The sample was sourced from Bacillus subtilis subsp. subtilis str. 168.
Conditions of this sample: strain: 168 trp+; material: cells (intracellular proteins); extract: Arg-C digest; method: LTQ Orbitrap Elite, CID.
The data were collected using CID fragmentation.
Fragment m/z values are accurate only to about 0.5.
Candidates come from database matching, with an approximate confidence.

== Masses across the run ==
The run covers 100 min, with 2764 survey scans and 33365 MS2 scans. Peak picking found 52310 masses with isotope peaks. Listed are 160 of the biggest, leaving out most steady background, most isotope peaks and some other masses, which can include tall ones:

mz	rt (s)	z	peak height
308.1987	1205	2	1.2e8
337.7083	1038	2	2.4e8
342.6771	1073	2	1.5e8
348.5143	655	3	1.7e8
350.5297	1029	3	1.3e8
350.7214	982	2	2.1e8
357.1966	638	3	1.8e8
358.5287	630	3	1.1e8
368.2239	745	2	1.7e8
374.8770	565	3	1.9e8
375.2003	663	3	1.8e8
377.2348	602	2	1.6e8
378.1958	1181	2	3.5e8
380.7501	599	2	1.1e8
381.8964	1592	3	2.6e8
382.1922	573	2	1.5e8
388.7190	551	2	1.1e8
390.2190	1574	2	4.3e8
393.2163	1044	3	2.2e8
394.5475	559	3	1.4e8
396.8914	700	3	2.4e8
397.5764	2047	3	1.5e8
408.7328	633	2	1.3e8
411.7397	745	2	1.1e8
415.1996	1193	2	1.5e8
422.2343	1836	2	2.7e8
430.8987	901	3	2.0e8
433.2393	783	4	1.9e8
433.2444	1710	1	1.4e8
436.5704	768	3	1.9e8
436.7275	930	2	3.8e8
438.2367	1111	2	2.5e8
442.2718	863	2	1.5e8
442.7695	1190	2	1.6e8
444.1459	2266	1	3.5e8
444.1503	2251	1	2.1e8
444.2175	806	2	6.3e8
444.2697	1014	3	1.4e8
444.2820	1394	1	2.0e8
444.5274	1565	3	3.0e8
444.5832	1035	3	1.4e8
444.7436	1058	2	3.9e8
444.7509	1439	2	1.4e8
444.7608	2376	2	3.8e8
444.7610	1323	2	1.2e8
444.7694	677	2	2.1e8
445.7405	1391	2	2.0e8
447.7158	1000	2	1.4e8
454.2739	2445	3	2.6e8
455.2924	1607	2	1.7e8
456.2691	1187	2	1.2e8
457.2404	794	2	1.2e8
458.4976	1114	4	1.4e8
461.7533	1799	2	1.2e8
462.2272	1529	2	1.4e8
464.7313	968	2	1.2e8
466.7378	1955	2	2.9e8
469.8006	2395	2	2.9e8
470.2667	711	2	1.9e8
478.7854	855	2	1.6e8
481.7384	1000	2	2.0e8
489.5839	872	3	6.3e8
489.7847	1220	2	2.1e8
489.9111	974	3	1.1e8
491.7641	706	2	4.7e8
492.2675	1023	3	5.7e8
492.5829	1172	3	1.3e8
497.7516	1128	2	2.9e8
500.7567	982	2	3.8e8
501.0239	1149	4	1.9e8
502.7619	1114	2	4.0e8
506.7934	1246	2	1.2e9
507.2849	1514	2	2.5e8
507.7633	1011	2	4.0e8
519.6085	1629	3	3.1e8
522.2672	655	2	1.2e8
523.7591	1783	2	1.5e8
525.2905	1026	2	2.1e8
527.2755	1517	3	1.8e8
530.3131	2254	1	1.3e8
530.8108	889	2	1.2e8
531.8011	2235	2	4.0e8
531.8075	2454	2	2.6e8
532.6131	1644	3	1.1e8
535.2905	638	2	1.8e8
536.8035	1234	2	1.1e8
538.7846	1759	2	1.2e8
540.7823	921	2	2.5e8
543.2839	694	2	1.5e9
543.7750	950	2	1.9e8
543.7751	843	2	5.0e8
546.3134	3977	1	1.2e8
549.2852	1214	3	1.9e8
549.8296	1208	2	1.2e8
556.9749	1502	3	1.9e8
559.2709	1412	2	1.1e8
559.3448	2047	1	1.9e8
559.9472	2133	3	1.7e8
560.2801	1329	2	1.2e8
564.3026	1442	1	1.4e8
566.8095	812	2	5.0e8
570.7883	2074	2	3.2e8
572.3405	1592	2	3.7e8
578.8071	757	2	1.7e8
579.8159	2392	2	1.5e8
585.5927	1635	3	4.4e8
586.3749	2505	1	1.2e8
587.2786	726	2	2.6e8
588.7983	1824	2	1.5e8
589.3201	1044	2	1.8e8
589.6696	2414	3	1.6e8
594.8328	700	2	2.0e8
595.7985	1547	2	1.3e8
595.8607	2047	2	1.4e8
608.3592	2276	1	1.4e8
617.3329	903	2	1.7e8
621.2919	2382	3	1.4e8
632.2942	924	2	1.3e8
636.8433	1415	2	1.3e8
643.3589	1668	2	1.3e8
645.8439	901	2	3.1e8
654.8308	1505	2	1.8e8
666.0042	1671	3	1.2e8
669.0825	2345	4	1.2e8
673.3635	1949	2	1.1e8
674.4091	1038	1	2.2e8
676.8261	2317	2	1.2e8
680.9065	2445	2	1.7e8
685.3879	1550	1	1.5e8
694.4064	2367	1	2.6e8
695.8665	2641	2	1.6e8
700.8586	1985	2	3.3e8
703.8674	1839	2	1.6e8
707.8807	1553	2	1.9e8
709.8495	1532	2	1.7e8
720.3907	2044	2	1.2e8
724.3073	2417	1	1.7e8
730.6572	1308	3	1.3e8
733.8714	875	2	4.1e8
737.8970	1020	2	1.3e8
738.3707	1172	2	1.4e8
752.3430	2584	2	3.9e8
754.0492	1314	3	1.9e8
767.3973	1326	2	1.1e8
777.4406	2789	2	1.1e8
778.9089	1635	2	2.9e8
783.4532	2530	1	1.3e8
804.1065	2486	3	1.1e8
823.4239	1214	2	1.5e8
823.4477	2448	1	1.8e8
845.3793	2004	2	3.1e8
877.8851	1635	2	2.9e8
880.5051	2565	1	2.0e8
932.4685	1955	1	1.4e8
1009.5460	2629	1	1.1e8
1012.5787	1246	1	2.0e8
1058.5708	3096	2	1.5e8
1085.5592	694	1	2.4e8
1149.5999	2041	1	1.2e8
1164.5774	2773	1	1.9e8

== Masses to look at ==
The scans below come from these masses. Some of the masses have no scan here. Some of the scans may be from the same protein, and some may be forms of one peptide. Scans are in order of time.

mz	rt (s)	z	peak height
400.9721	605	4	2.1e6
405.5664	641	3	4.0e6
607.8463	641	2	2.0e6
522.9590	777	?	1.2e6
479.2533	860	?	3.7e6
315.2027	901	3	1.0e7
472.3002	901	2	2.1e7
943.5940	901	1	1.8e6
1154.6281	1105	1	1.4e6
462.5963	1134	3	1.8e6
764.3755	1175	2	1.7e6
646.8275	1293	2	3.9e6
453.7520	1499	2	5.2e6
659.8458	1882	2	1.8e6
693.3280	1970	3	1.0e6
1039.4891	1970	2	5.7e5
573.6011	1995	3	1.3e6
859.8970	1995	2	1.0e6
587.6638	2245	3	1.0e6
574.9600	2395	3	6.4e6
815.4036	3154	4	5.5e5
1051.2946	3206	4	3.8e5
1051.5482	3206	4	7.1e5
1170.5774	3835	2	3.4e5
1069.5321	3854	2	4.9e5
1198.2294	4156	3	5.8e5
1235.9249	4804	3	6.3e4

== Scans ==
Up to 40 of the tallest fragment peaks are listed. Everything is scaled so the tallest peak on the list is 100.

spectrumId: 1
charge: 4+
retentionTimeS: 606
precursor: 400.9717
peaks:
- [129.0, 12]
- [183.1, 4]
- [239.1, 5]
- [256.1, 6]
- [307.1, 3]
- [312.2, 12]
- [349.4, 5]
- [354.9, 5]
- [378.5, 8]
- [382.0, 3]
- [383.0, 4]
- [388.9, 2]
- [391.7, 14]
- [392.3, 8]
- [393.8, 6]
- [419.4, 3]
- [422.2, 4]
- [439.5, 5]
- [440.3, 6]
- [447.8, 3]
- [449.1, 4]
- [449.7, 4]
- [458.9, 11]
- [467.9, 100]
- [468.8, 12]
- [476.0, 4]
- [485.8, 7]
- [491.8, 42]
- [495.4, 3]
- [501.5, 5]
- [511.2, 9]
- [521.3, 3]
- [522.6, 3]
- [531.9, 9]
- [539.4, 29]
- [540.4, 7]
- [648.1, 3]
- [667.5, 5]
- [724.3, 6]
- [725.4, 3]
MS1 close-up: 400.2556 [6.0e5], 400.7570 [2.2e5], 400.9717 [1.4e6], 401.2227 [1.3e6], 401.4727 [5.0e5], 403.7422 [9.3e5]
Proposed peptide: VRPSVKPIC(+57.02)EKC(+57.02)K
Certainty: firm
Source protein: Large ribosomal subunit protein bL36 (rpmJ, P20278)
Matched peaks: 307.1 = y(2); 724.3 = y(5); 419.4 = y(6)++; 467.9 = y(7)++; 312.2 = y(7)+++; 531.9 = y(8)++; 256.1 = b(2); 440.3 = b(4); 539.4 = b(5); 667.5 = b(6); 648.1 = b(11)++; 458.9 = y(7)-H2O++; 239.1 = b(2)-NH3; 129.0 = y(1)-H2O or b(2)++; 540.4 = b(5) isotope; 725.4 = y(5) isotope

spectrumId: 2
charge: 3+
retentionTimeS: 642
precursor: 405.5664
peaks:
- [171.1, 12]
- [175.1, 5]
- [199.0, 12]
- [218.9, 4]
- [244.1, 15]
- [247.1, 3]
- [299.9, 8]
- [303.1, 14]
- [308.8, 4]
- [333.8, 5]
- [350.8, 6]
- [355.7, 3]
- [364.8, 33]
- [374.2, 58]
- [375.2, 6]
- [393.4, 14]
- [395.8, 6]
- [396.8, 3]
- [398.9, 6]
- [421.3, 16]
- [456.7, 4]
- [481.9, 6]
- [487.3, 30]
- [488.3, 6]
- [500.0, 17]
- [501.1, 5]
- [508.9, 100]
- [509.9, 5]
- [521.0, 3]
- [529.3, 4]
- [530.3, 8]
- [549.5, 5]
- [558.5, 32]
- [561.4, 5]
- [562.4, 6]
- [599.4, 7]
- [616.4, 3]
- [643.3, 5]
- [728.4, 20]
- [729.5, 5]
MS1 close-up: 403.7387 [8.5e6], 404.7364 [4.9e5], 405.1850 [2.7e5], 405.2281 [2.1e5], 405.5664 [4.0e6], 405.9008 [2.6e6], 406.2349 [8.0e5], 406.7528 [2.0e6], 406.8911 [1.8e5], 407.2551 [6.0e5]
Proposed peptide: VVKSGGAELAQR
Certainty: firm
Source protein: Vegetative protein 296 (sufC, P80866)
Matched peaks: 175.1 = y(1); 303.1 = y(2); 374.2 = y(3); 487.3 = y(4); 244.1 = y(4)++; 616.4 = y(5); 508.9 = y(10)++; 558.5 = y(11)++; 199.0 = b(2); 599.4 = b(7); 728.4 = b(8); 364.8 = b(8)++; 421.3 = b(9)++; 456.7 = b(10)++; 500.0 = y(10)-H2O++; 171.1 = a(2); 299.9 = b(7)++ or y(5)-H2O++; 375.2 = y(3) isotope; 488.3 = y(4) isotope; 729.5 = b(8) isotope

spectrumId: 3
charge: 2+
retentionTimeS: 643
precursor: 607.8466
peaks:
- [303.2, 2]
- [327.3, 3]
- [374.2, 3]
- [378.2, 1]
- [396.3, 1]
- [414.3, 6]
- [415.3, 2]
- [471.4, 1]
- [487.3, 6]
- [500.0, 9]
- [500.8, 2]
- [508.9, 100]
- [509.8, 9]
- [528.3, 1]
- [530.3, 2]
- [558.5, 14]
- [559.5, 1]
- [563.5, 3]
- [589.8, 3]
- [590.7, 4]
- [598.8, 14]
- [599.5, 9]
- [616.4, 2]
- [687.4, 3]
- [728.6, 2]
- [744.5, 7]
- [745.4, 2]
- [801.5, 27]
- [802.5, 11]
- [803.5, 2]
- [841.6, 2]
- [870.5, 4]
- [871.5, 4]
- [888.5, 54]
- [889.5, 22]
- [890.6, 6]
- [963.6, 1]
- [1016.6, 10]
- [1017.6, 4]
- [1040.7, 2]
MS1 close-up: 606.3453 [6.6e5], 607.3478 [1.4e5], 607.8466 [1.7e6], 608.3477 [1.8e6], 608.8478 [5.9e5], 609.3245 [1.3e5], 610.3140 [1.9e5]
The same neutral mass as scan 2, at another charge and at about the same time. The peaks in common include that scan's b(7), y(2), y(3), y(4), y(5), y(10)++ and y(11)++.
Proposed peptide: VVKSGGAELAQR
Certainty: firm
Source protein: Vegetative protein 296 (sufC, P80866)
Matched peaks: 303.2 = y(2); 374.2 = y(3); 487.3 = y(4); 616.4 = y(5); 687.4 = y(6); 744.5 = y(7); 801.5 = y(8); 888.5 = y(9); 1016.6 = y(10); 508.9 = y(10)++; 558.5 = y(11)++; 327.3 = b(3); 414.3 = b(4); 471.4 = b(5); 599.5 = b(7); 841.6 = b(9); 1040.7 = b(11); 870.5 = y(9)-H2O; 500.0 = y(10)-H2O++; 396.3 = b(4)-H2O; 598.8 = precursor-H2O++; 415.3 = b(4) isotope; 745.4 = y(7) isotope; 802.5 = y(8) isotope; 889.5 = y(9) isotope; 1017.6 = y(10) isotope

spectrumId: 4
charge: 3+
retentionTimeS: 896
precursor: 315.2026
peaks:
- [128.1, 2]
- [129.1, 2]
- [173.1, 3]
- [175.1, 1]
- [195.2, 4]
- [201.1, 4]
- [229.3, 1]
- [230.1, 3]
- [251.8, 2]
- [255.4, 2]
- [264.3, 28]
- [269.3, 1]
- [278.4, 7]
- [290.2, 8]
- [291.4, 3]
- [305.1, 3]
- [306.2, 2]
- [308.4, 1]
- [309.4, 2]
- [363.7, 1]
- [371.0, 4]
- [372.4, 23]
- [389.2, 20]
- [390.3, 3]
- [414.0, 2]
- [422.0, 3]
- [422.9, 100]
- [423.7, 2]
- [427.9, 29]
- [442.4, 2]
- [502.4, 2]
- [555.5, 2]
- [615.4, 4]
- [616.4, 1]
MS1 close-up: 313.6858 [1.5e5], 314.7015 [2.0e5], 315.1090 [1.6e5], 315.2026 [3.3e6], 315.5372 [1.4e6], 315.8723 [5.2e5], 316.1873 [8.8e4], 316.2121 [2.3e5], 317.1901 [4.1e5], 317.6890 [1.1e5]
Proposed peptide: VTKIIVDR
Certainty: firm
Source protein: Acyl carrier protein (acpA, P80643)
Matched peaks: 290.2 = y(2); 389.2 = y(3); 195.2 = y(3)++; 502.4 = y(4); 615.4 = y(5); 372.4 = y(6)++; 422.9 = y(7)++; 201.1 = b(2); 442.4 = b(4); 555.5 = b(5); 278.4 = b(5)++; 173.1 = a(2); 390.3 = y(3) isotope; 616.4 = y(5) isotope

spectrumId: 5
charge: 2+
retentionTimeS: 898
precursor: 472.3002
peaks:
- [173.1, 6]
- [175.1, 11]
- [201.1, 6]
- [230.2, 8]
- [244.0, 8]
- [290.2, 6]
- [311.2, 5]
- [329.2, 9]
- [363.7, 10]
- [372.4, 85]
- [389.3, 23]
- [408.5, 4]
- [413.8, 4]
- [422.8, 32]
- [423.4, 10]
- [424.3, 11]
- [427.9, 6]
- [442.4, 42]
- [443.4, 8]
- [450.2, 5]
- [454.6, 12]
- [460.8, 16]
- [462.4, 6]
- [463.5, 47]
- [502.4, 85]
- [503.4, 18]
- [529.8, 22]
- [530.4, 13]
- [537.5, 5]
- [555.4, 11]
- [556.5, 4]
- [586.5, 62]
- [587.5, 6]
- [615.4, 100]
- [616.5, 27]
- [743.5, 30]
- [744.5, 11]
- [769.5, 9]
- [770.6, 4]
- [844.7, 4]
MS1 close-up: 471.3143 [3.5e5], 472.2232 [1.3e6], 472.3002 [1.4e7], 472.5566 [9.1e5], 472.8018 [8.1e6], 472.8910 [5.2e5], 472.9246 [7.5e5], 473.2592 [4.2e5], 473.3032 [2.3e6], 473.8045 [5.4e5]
Same neutral mass as scan 4, in a different charge state and at about the same time. Shared peaks include scan 4's b(4), b(5), y(2), y(3), y(4), y(5), y(6)++ and y(7)++.
Proposed peptide: VTKIIVDR
Certainty: firm
Source protein: Acyl carrier protein (acpA, P80643)
Matched peaks: 175.1 = y(1); 290.2 = y(2); 389.3 = y(3); 502.4 = y(4); 615.4 = y(5); 743.5 = y(6); 372.4 = y(6)++; 844.7 = y(7); 422.8 = y(7)++; 201.1 = b(2); 329.2 = b(3); 442.4 = b(4); 555.4 = b(5); 769.5 = b(7); 413.8 = y(7)-H2O++; 311.2 = b(3)-H2O; 424.3 = b(4)-H2O; 537.5 = b(5)-H2O; 173.1 = a(2); 463.5 = precursor-H2O++; 443.4 = b(4) isotope; 503.4 = y(4) isotope; 556.5 = b(5) isotope; 616.5 = y(5) isotope; 744.5 = y(6) isotope; 770.6 = b(7) isotope

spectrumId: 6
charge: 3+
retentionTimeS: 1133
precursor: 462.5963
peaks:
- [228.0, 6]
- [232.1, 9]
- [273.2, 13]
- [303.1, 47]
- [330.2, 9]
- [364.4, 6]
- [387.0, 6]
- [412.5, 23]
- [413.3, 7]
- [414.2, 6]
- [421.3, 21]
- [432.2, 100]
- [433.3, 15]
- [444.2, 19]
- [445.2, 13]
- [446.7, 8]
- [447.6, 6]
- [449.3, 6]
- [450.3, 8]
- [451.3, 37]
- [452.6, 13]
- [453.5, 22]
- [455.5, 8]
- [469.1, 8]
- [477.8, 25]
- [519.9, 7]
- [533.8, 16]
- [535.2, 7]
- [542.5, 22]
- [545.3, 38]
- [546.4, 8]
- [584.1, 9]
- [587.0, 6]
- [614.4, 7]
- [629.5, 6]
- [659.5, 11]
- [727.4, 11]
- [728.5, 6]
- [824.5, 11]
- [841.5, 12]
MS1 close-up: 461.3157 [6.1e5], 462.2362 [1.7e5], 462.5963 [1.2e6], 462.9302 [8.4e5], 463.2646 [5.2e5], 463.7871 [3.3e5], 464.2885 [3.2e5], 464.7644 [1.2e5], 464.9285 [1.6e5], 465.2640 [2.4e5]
Proposed peptide: KKIEDLNIEAGR
Certainty: firm
Source protein: Probable endonuclease 4 (nfo, P54476)
Matched peaks: 232.1 = y(2); 303.1 = y(3); 432.2 = y(4); 545.3 = y(5); 273.2 = y(5)++; 659.5 = y(6); 330.2 = y(6)++; 387.0 = y(7)++; 444.2 = y(8)++; 629.5 = y(11)++; 614.4 = b(5); 727.4 = b(6); 364.4 = b(6)++; 841.5 = b(7); 421.3 = b(7)++; 477.8 = b(8)++; 542.5 = b(9)++; 824.5 = b(7)-NH3; 433.3 = y(4) isotope; 546.4 = y(5) isotope; 728.5 = b(6) isotope

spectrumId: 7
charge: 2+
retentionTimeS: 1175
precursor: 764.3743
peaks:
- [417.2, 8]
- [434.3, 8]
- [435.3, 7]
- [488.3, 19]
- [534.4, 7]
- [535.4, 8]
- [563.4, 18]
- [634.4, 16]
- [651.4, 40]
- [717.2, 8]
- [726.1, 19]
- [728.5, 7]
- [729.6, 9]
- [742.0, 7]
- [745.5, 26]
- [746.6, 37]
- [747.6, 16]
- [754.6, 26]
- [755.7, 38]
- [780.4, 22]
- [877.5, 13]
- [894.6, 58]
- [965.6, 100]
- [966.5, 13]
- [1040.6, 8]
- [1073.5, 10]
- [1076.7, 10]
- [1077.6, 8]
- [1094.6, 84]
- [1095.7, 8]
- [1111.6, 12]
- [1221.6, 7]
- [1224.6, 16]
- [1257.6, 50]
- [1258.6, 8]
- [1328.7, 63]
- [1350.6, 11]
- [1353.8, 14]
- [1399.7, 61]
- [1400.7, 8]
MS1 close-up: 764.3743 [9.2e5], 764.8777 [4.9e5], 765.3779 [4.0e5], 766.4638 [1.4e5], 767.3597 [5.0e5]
Proposed peptide: KAAYEANEYAIER
Certainty: firm
Source protein: Molybdopterin synthase catalytic subunit (moaE, O31705)
Matched peaks: 488.3 = y(4); 651.4 = y(5); 780.4 = y(6); 894.6 = y(7); 965.6 = y(8); 1094.6 = y(9); 1257.6 = y(10); 1328.7 = y(11); 1399.7 = y(12); 434.3 = b(4); 563.4 = b(5); 634.4 = b(6); 877.5 = b(8); 1040.6 = b(9); 1111.6 = b(10); 1224.6 = b(11); 1353.8 = b(12); 535.4 = a(5); 417.2 = y(3) or b(4)-NH3; 755.7 = precursor-H2O++; 966.5 = y(8) isotope; 1095.7 = y(9) isotope; 1258.6 = y(10) isotope; 1400.7 = y(12) isotope

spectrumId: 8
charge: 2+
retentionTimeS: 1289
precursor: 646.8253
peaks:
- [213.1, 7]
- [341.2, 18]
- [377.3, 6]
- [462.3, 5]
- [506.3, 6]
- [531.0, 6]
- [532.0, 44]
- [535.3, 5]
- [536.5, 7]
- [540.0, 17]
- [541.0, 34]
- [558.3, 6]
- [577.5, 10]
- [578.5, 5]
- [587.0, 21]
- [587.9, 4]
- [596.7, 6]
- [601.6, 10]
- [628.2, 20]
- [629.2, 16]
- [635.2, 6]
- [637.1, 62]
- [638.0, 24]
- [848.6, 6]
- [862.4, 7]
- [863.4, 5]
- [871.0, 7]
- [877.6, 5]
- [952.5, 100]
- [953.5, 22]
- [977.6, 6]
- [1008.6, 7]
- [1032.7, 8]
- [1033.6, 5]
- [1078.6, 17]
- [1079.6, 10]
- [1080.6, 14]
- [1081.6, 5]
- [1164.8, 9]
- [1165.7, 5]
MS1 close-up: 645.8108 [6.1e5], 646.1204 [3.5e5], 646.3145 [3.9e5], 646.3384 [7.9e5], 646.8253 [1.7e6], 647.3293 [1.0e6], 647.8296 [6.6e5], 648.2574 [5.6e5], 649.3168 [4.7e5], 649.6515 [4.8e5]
Proposed peptide: IVQPDYAETTR
Certainty: firm
Source protein: Spore coat protein O (cotO, O31622)
Matched peaks: 377.3 = y(3); 506.3 = y(4); 577.5 = y(5); 952.5 = y(8); 1080.6 = y(9); 541.0 = y(9)++; 341.2 = b(3); 532.0 = y(9)-H2O++; 535.3 = b(5)-H2O; 953.5 = y(8) isotope; 1081.6 = y(9) isotope

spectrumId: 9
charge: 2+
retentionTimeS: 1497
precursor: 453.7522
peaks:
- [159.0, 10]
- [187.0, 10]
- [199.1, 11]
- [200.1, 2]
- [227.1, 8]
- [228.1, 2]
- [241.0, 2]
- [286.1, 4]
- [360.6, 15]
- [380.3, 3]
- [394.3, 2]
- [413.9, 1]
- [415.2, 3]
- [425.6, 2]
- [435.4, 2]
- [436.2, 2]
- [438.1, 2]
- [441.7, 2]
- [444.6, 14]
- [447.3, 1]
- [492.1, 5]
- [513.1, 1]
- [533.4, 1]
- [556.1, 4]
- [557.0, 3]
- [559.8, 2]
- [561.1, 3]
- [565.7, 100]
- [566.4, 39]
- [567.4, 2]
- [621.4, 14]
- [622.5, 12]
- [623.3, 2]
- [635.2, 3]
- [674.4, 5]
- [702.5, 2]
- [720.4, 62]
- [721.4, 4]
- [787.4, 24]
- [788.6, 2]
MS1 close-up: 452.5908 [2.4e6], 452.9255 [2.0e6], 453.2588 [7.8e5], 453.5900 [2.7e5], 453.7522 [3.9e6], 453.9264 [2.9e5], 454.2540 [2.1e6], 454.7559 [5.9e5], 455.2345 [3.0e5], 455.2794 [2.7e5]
Proposed peptide: unassigned

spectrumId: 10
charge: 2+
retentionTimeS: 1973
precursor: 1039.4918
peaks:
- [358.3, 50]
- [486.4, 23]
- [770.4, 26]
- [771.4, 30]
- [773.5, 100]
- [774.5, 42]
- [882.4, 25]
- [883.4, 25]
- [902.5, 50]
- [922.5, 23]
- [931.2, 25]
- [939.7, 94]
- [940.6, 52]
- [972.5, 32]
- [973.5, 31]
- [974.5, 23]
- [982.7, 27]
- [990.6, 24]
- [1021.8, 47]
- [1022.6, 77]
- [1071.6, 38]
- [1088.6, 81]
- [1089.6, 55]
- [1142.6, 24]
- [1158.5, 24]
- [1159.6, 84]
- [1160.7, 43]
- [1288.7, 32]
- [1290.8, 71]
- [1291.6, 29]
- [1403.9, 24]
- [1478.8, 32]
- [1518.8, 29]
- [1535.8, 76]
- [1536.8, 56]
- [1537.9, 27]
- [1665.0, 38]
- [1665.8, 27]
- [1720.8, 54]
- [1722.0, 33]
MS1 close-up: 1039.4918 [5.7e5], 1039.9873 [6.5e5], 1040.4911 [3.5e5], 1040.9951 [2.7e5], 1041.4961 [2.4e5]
Proposed peptide: TVNVEGGMMAWEGETKPKN
Certainty: firm
Source protein: Putative sulfurtransferase YtwF (ytwF, O32072)
Matched peaks: 358.3 = y(3); 486.4 = y(4); 773.5 = y(7); 902.5 = y(8); 1088.6 = y(9); 1159.6 = y(10); 1290.8 = y(11); 1478.8 = y(13); 1535.8 = y(14); 1665.0 = y(15); 882.4 = y(16)++; 939.7 = y(17)++; 990.6 = b(10); 1720.8 = b(16); 1142.6 = y(10)-NH3; 1518.8 = y(14)-NH3; 770.4 = b(8)-H2O; 771.4 = b(8)-NH3; 972.5 = b(10)-H2O; 1158.5 = b(11)-H2O; 774.5 = y(7) isotope; 1089.6 = y(9) isotope; 1160.7 = y(10) isotope; 1291.6 = y(11) isotope; 1536.8 = y(14) isotope; 1665.8 = y(15) isotope; 1722.0 = b(16) isotope

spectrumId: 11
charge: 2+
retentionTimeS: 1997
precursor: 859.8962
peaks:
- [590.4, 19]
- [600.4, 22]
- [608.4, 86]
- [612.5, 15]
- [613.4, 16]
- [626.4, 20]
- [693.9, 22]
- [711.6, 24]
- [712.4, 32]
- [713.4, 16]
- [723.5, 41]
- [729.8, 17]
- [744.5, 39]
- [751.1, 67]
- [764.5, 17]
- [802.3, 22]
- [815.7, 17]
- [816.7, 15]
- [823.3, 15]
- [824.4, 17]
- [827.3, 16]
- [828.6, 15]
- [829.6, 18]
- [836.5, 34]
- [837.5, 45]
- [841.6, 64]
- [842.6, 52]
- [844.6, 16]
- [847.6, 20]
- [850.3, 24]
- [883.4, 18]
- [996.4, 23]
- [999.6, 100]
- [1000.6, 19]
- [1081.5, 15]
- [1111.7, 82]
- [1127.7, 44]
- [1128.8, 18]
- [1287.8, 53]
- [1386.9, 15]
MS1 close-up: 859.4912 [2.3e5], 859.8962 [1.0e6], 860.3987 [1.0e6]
Proposed peptide: SMNVC(+57.02)KYLDEQGFK
Certainty: firm
Source protein: Putative sulfurtransferase YtwF (ytwF, O32072)
Matched peaks: 608.4 = y(5); 723.5 = y(6); 836.5 = y(7); 999.6 = y(8); 1127.7 = y(9); 1287.8 = y(10); 1386.9 = y(11); 693.9 = y(11)++; 751.1 = y(12)++; 883.4 = b(7); 996.4 = b(8); 1111.7 = b(9); 590.4 = y(5)-H2O; 1000.6 = y(8) isotope; 1128.8 = y(9) isotope

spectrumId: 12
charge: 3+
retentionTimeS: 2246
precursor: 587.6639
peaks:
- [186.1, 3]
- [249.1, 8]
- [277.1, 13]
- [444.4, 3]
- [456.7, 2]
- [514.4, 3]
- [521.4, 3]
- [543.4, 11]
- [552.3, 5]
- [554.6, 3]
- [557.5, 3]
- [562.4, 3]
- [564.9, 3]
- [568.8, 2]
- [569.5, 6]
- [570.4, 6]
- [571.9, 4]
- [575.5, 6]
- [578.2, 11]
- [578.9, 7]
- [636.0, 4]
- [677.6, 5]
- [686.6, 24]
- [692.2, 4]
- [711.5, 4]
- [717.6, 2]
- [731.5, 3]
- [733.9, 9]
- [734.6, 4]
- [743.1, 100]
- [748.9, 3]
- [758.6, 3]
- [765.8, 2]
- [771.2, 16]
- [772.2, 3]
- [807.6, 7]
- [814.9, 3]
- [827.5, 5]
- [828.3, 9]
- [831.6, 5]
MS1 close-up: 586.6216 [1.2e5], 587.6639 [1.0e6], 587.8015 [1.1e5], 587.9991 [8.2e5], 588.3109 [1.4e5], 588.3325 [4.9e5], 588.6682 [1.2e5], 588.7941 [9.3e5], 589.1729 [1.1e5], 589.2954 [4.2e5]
Proposed peptide: FEITKTPINTENIIK
Certainty: firm
Source protein: Molybdopterin synthase catalytic subunit (moaE, O31705)
Matched peaks: 717.6 = y(6); 831.6 = y(7); 521.4 = y(9)++; 571.9 = y(10)++; 636.0 = y(11)++; 686.6 = y(12)++; 743.1 = y(13)++; 807.6 = y(14)++; 277.1 = b(2); 733.9 = y(13)-H2O++; 249.1 = a(2)

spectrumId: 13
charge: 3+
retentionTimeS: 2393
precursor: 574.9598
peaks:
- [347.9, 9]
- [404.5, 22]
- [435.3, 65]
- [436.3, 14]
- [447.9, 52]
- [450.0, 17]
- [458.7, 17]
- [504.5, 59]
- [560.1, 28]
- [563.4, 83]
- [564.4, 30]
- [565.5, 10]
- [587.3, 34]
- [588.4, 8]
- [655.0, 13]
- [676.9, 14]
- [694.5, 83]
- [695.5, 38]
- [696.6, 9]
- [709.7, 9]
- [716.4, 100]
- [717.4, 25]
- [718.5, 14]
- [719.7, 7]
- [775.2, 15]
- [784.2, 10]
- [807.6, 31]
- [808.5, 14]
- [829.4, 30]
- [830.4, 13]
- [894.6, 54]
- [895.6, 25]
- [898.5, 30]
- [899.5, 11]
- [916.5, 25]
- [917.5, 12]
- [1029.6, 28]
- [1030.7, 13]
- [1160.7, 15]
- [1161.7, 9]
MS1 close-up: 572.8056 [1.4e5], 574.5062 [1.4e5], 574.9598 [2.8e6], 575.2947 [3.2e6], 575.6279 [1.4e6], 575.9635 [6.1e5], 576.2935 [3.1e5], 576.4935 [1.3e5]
Proposed peptide: REEGDEISLMKFIR
Certainty: firm
Source protein: Vegetative protein 296 (sufC, P80866)
Matched peaks: 435.3 = y(3); 563.4 = y(4); 694.5 = y(5); 347.9 = y(5)++; 807.6 = y(6); 404.5 = y(6)++; 894.6 = y(7); 447.9 = y(7)++; 504.5 = y(8)++; 655.0 = y(11)++; 784.2 = y(13)++; 587.3 = b(5); 716.4 = b(6); 829.4 = b(7); 916.5 = b(8); 458.7 = b(8)++; 1029.6 = b(9); 1160.7 = b(10); 560.1 = y(9)-H2O++; 898.5 = b(8)-H2O; 450.0 = b(8)-H2O++; 775.2 = b(13)++ or y(13)-H2O++; 436.3 = y(3) isotope; 564.4 = y(4) isotope; 588.4 = b(5) isotope; 695.5 = y(5) isotope; 717.4 = b(6) isotope; 808.5 = y(6) isotope; 830.4 = b(7) isotope; 895.6 = y(7) isotope; 899.5 = b(8)-H2O isotope; 917.5 = b(8) isotope; 1030.7 = b(9) isotope; 1161.7 = b(10) isotope

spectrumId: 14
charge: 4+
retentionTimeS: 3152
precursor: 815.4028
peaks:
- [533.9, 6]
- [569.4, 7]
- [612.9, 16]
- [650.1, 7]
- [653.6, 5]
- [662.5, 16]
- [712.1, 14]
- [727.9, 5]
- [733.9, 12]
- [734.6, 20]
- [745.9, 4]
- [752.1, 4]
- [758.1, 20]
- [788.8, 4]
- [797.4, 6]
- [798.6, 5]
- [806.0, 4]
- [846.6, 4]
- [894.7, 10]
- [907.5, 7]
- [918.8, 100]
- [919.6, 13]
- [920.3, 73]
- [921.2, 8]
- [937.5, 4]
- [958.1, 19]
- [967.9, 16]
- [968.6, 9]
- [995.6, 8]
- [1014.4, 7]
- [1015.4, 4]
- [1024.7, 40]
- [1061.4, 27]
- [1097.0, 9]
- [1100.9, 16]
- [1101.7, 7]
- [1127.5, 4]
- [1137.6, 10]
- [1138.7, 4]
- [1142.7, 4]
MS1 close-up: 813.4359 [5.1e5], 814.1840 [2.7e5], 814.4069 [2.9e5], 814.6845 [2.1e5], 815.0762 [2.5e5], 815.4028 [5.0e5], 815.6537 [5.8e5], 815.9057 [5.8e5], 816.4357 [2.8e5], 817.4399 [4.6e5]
Proposed peptide: HGVDTNDIDVAWVPGAFEIPFAAKKMAETK at M+1
Certainty: tentative
Not ruled out: HGVDTN(+0.98)DIDVAWVPGAFEIPFAAKKMAETK, speculative
The extra dalton could be deamidation or an isotope peak.
Source protein: 6,7-dimethyl-8-ribityllumazine synthase (ribH, P11998), if the peptide is right
Matched peaks, assuming the first: 806.0 = y(14)++; 918.8 = y(17)++; 612.9 = y(17)+++; 967.9 = y(18)++; 1061.4 = y(19)++; 1097.0 = y(20)++; 533.9 = b(10)++; 569.4 = b(11)++; 662.5 = b(12)++; 712.1 = b(13)++; 788.8 = b(15)++

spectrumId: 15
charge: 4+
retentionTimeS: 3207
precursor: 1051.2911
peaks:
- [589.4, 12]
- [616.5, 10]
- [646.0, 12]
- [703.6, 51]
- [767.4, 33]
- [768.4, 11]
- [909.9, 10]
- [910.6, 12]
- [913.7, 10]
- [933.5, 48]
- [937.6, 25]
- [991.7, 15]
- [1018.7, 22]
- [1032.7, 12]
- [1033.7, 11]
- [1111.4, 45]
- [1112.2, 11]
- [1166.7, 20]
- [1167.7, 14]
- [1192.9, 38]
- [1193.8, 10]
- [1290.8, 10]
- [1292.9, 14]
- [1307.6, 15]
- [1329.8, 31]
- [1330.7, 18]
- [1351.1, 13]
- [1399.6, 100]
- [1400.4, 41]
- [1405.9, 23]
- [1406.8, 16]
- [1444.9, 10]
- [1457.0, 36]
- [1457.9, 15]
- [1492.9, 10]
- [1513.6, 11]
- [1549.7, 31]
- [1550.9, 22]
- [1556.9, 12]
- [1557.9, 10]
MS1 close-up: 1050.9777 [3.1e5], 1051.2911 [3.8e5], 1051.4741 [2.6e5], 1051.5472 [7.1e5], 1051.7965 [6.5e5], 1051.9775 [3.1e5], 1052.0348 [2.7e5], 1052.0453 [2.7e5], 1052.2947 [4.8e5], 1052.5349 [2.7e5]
Proposed peptide: NVLGLKGAHSAEIDPSTQYPIIDLLPEQKDVEDLGGTLR
Certainty: good
Source protein: CTP synthase (pyrG, P13242)
Matched peaks: 616.5 = y(6); 1556.9 = y(14); 1111.4 = y(20)++; 1192.9 = y(21)++; 1307.6 = y(23)++; 1351.1 = y(24)++; 1399.6 = y(25)++; 933.5 = y(25)+++; 1457.0 = y(26)++; 1513.6 = y(27)++; 1292.9 = y(36)+++; 589.4 = b(12)++; 1290.8 = b(13); 646.0 = b(13)++; 1405.9 = b(14); 703.6 = b(14)++; 909.9 = b(18)++; 991.7 = b(19)++; 1406.8 = b(14) isotope; 1557.9 = y(14) isotope

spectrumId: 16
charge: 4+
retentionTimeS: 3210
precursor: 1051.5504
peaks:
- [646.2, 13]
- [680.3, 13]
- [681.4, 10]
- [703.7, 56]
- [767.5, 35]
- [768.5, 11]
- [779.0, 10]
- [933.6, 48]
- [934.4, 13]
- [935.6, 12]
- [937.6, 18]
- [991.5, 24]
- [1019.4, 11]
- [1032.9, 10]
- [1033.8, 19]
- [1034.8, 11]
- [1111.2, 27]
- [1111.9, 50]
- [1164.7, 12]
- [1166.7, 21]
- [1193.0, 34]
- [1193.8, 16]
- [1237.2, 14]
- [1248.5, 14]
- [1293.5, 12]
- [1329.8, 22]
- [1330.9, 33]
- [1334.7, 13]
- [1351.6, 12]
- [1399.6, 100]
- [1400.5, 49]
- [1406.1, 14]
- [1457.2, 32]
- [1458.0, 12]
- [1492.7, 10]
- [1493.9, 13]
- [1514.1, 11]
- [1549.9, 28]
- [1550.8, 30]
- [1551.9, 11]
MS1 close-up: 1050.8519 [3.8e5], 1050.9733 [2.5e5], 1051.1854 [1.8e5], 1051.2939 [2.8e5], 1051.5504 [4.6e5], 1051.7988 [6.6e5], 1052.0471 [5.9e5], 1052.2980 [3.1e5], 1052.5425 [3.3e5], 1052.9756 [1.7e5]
Proposed peptide: NVLGLKGAHSAEIDPSTQYPIIDLLPEQKDVEDLGGTLR at M+1
Certainty: tentative
Not ruled out: NVLGLKGAHSAEIDPSTQYPIIDLLPEQ(+0.98)KDVEDLGGTLR, speculative
The extra dalton could be deamidation or an isotope peak.
Source protein: CTP synthase (pyrG, P13242), if the peptide is right
Matched peaks, assuming the first: 1330.9 = y(12); 779.0 = y(14)++; 1111.2 = y(20)++; 1193.0 = y(21)++; 1399.6 = y(25)++; 933.6 = y(25)+++; 1457.2 = y(26)++; 646.2 = b(13)++; 703.7 = b(14)++; 991.5 = b(19)++

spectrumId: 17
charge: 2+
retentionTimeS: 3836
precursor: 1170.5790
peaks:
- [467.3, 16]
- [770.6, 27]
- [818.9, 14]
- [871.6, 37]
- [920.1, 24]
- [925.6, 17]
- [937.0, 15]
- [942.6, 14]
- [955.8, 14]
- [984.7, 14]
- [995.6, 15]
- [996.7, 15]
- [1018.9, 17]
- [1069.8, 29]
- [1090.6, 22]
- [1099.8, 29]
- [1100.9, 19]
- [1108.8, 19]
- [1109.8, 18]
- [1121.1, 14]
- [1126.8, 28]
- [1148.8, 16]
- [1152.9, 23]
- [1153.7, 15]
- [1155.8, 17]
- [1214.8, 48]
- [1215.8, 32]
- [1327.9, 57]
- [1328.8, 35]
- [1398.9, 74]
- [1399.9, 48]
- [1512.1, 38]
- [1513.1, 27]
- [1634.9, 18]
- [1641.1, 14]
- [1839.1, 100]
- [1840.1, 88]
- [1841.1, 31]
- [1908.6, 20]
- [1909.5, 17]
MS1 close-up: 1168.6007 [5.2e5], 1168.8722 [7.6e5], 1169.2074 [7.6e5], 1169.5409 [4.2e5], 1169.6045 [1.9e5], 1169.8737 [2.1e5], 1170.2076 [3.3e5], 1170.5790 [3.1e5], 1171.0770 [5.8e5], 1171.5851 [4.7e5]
Proposed peptide: TTGNGAPTELAIDDITSLHPLGF
Certainty: firm
Source protein: Spore coat protein O (cotO, O31622)
Matched peaks: 770.6 = y(7); 871.6 = y(8); 984.7 = y(9); 1099.8 = y(10); 1214.8 = y(11); 1327.9 = y(12); 1398.9 = y(13); 1512.1 = y(14); 1641.1 = y(15); 1839.1 = y(17); 920.1 = y(17)++; 955.8 = y(18)++; 1069.8 = y(21)++; 942.6 = b(10); 1126.8 = b(12); 925.6 = b(10)-NH3; 996.7 = b(11)-NH3; 1108.8 = b(12)-H2O; 1100.9 = y(10) isotope; 1215.8 = y(11) isotope; 1328.8 = y(12) isotope; 1399.9 = y(13) isotope; 1513.1 = y(14) isotope; 1840.1 = y(17) isotope

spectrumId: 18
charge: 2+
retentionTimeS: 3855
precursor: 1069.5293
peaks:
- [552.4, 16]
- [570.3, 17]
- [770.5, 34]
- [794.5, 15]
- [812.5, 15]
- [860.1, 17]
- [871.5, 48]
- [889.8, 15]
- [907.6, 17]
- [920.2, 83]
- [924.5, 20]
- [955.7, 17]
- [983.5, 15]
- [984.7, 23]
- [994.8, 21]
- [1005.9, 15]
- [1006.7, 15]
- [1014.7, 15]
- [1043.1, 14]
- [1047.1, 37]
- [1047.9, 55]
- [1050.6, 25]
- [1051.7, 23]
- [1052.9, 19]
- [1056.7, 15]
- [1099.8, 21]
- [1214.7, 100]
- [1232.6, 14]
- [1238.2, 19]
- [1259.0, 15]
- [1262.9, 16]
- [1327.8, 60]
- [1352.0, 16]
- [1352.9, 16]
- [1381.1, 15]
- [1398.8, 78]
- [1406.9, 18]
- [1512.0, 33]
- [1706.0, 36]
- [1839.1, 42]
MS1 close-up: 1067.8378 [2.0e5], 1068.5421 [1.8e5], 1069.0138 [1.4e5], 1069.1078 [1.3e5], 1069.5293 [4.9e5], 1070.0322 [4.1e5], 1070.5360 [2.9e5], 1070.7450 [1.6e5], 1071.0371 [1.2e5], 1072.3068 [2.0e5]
Against scan 17, the neutral mass is about 202.10 Da lighter. The peaks in common include scan 17's y(10), y(11), y(12), y(13), y(14), y(17), y(17)++ and y(18)++. Moved by the same mass: that scan's b(12) to 924.5 (b(10) here).
Proposed peptide: GNGAPTELAIDDITSLHPLGF
Certainty: firm
Source protein: Spore coat protein O (cotO, O31622)
Matched peaks: 570.3 = y(5); 770.5 = y(7); 871.5 = y(8); 984.7 = y(9); 1099.8 = y(10); 1214.7 = y(11); 1327.8 = y(12); 1398.8 = y(13); 1512.0 = y(14); 1839.1 = y(17); 920.2 = y(17)++; 955.7 = y(18)++; 924.5 = b(10); 1706.0 = b(17); 552.4 = y(5)-H2O; 794.5 = b(9)-NH3; 907.6 = b(10)-NH3

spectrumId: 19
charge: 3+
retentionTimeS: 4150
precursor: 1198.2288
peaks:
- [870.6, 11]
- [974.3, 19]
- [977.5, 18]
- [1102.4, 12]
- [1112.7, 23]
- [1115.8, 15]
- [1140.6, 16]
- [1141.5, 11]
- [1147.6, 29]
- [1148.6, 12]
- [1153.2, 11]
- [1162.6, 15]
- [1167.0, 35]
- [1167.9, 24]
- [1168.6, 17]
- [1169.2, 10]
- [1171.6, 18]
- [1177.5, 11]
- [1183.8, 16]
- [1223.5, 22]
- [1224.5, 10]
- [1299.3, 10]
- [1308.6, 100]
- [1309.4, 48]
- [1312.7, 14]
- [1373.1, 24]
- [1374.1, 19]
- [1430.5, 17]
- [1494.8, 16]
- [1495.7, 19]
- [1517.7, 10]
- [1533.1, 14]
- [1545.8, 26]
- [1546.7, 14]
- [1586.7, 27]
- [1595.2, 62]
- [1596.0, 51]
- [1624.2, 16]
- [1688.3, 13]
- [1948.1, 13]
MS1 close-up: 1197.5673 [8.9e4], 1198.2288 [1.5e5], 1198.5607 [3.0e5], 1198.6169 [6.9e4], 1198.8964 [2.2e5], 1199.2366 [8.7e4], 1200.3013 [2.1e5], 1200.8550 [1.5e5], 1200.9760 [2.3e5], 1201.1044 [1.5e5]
Proposed peptide: SGGAELAQ(+0.98)RLEAEGYDWIKQELGIEDETVGQEA
Certainty: speculative
Not ruled out: SGGAELAQRLEAEGYDWIKQ(+0.98)ELGIEDETVGQEA, speculative
The peaks do not settle the modification site.
Source protein: Vegetative protein 296 (sufC, P80866), if the peptide is right
Matched peaks, assuming the first: 977.5 = y(9); 1147.6 = y(11); 1517.7 = y(14); 1140.6 = y(20)++; 974.3 = b(18)++; 1102.4 = b(20)++; 1167.0 = b(21)++; 1223.5 = b(22)++; 1308.6 = b(24)++; 1373.1 = b(25)++; 1545.8 = b(28)++; 1595.2 = b(29)++; 1624.2 = b(30)++; 1430.5 = b(26)++ or y(25)-H2O++; 1148.6 = y(11) isotope

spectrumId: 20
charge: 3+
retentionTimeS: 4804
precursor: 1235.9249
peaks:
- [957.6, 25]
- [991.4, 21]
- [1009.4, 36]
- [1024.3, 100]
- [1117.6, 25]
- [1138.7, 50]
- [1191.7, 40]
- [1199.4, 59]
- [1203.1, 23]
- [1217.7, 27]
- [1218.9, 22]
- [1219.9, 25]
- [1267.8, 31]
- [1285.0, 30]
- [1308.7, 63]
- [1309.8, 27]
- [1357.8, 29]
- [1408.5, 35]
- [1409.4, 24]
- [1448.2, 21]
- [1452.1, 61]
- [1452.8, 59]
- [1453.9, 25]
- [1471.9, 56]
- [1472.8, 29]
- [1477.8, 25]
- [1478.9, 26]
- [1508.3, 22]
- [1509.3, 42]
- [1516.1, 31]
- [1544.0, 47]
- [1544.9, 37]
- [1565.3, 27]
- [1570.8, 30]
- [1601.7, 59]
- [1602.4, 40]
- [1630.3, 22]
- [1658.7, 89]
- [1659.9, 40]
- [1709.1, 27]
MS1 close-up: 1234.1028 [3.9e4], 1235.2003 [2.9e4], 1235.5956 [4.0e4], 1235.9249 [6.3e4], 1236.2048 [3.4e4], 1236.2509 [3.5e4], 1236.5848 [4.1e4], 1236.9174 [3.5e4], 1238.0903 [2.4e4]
Proposed peptide: LVGLGEKVDDLQEFDPESYVYGLFSDLVEKADD at M+1
Certainty: fair
Not ruled out: LVGLGEKVDDLQ(+0.98)EFDPESYVYGLFSDLVEKADD, speculative
The extra dalton could be deamidation or an isotope peak.
Source protein: Signal recognition particle receptor FtsY (ftsY, P51835)
Matched peaks, assuming the first: 991.4 = y(9); 1138.7 = y(10); 1308.7 = y(12); 1471.9 = y(13); 1570.8 = y(14); 1024.3 = y(18)++; 1219.9 = y(21)++; 1267.8 = b(12); 1544.0 = b(14); 1117.6 = b(20)++; 1199.4 = b(21)++; 1357.8 = b(24)++; 1191.7 = b(32)+++; 1309.8 = y(12) isotope; 1472.8 = y(13) isotope; 1544.9 = b(14) isotope

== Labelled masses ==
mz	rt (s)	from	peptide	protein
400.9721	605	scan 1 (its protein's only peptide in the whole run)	VRPSVKPIC(+57.02)EKC(+57.02)K	rpmJ (rests on one peptide)
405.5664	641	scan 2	VVKSGGAELAQR	sufC
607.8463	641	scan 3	VVKSGGAELAQR	sufC
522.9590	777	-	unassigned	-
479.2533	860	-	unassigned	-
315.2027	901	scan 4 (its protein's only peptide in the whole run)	VTKIIVDR	acpA (rests on one peptide)
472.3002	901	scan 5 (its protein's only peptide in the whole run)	VTKIIVDR	acpA (rests on one peptide)
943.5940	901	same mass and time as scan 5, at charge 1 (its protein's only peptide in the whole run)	VTKIIVDR	acpA (rests on one peptide)
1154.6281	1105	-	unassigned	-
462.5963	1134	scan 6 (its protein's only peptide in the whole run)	KKIEDLNIEAGR	nfo (rests on one peptide)
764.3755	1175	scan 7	KAAYEANEYAIER	moaE
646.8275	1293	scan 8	IVQPDYAETTR	cotO
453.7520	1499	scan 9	unassigned	-
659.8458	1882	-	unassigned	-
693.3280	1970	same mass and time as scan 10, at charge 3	TVNVEGGMMAWEGETKPKN	ytwF
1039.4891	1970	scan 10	TVNVEGGMMAWEGETKPKN	ytwF
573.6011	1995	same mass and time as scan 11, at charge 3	SMNVC(+57.02)KYLDEQGFK	ytwF
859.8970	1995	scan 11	SMNVC(+57.02)KYLDEQGFK	ytwF
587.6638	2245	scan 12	FEITKTPINTENIIK	moaE
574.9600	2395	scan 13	REEGDEISLMKFIR	sufC
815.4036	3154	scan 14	HGVDTNDIDVAWVPGAFEIPFAAKKMAETK at M+1 (uncertain)	ribH, if the peptide is right
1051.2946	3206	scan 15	NVLGLKGAHSAEIDPSTQYPIIDLLPEQKDVEDLGGTLR	pyrG
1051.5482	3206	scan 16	NVLGLKGAHSAEIDPSTQYPIIDLLPEQKDVEDLGGTLR at M+1 (only a guess)	pyrG, if the peptide is right
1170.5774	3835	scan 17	TTGNGAPTELAIDDITSLHPLGF	cotO
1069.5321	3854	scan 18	GNGAPTELAIDDITSLHPLGF	cotO
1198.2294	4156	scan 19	SGGAELAQ(+0.98)RLEAEGYDWIKQELGIEDETVGQEA (only a guess)	sufC, if the peptide is right
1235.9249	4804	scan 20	LVGLGEKVDDLQEFDPESYVYGLFSDLVEKADD at M+1 (uncertain)	ftsY

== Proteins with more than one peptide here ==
- Scans 2, 3 and 13: 2 peptides of Vegetative protein 296 (sufC, P80866). These scans cover residues 111-124 and 226-237 of its 261 residues. Scan 19 may belong here too.
- Scans 7 and 12: 2 peptides of Molybdopterin synthase catalytic subunit (moaE, O31705). These scans cover residues 4-18 and 102-114 of its 157 residues.
- Scans 8, 17 and 18: 3 peptides of Spore coat protein O (cotO, O31622). These scans cover residues 18-28 and 205-227 of its 227 residues.
- Scans 10 and 11: 2 peptides of Putative sulfurtransferase YtwF (ytwF, O32072). These scans cover residues 71-103 of its 103 residues.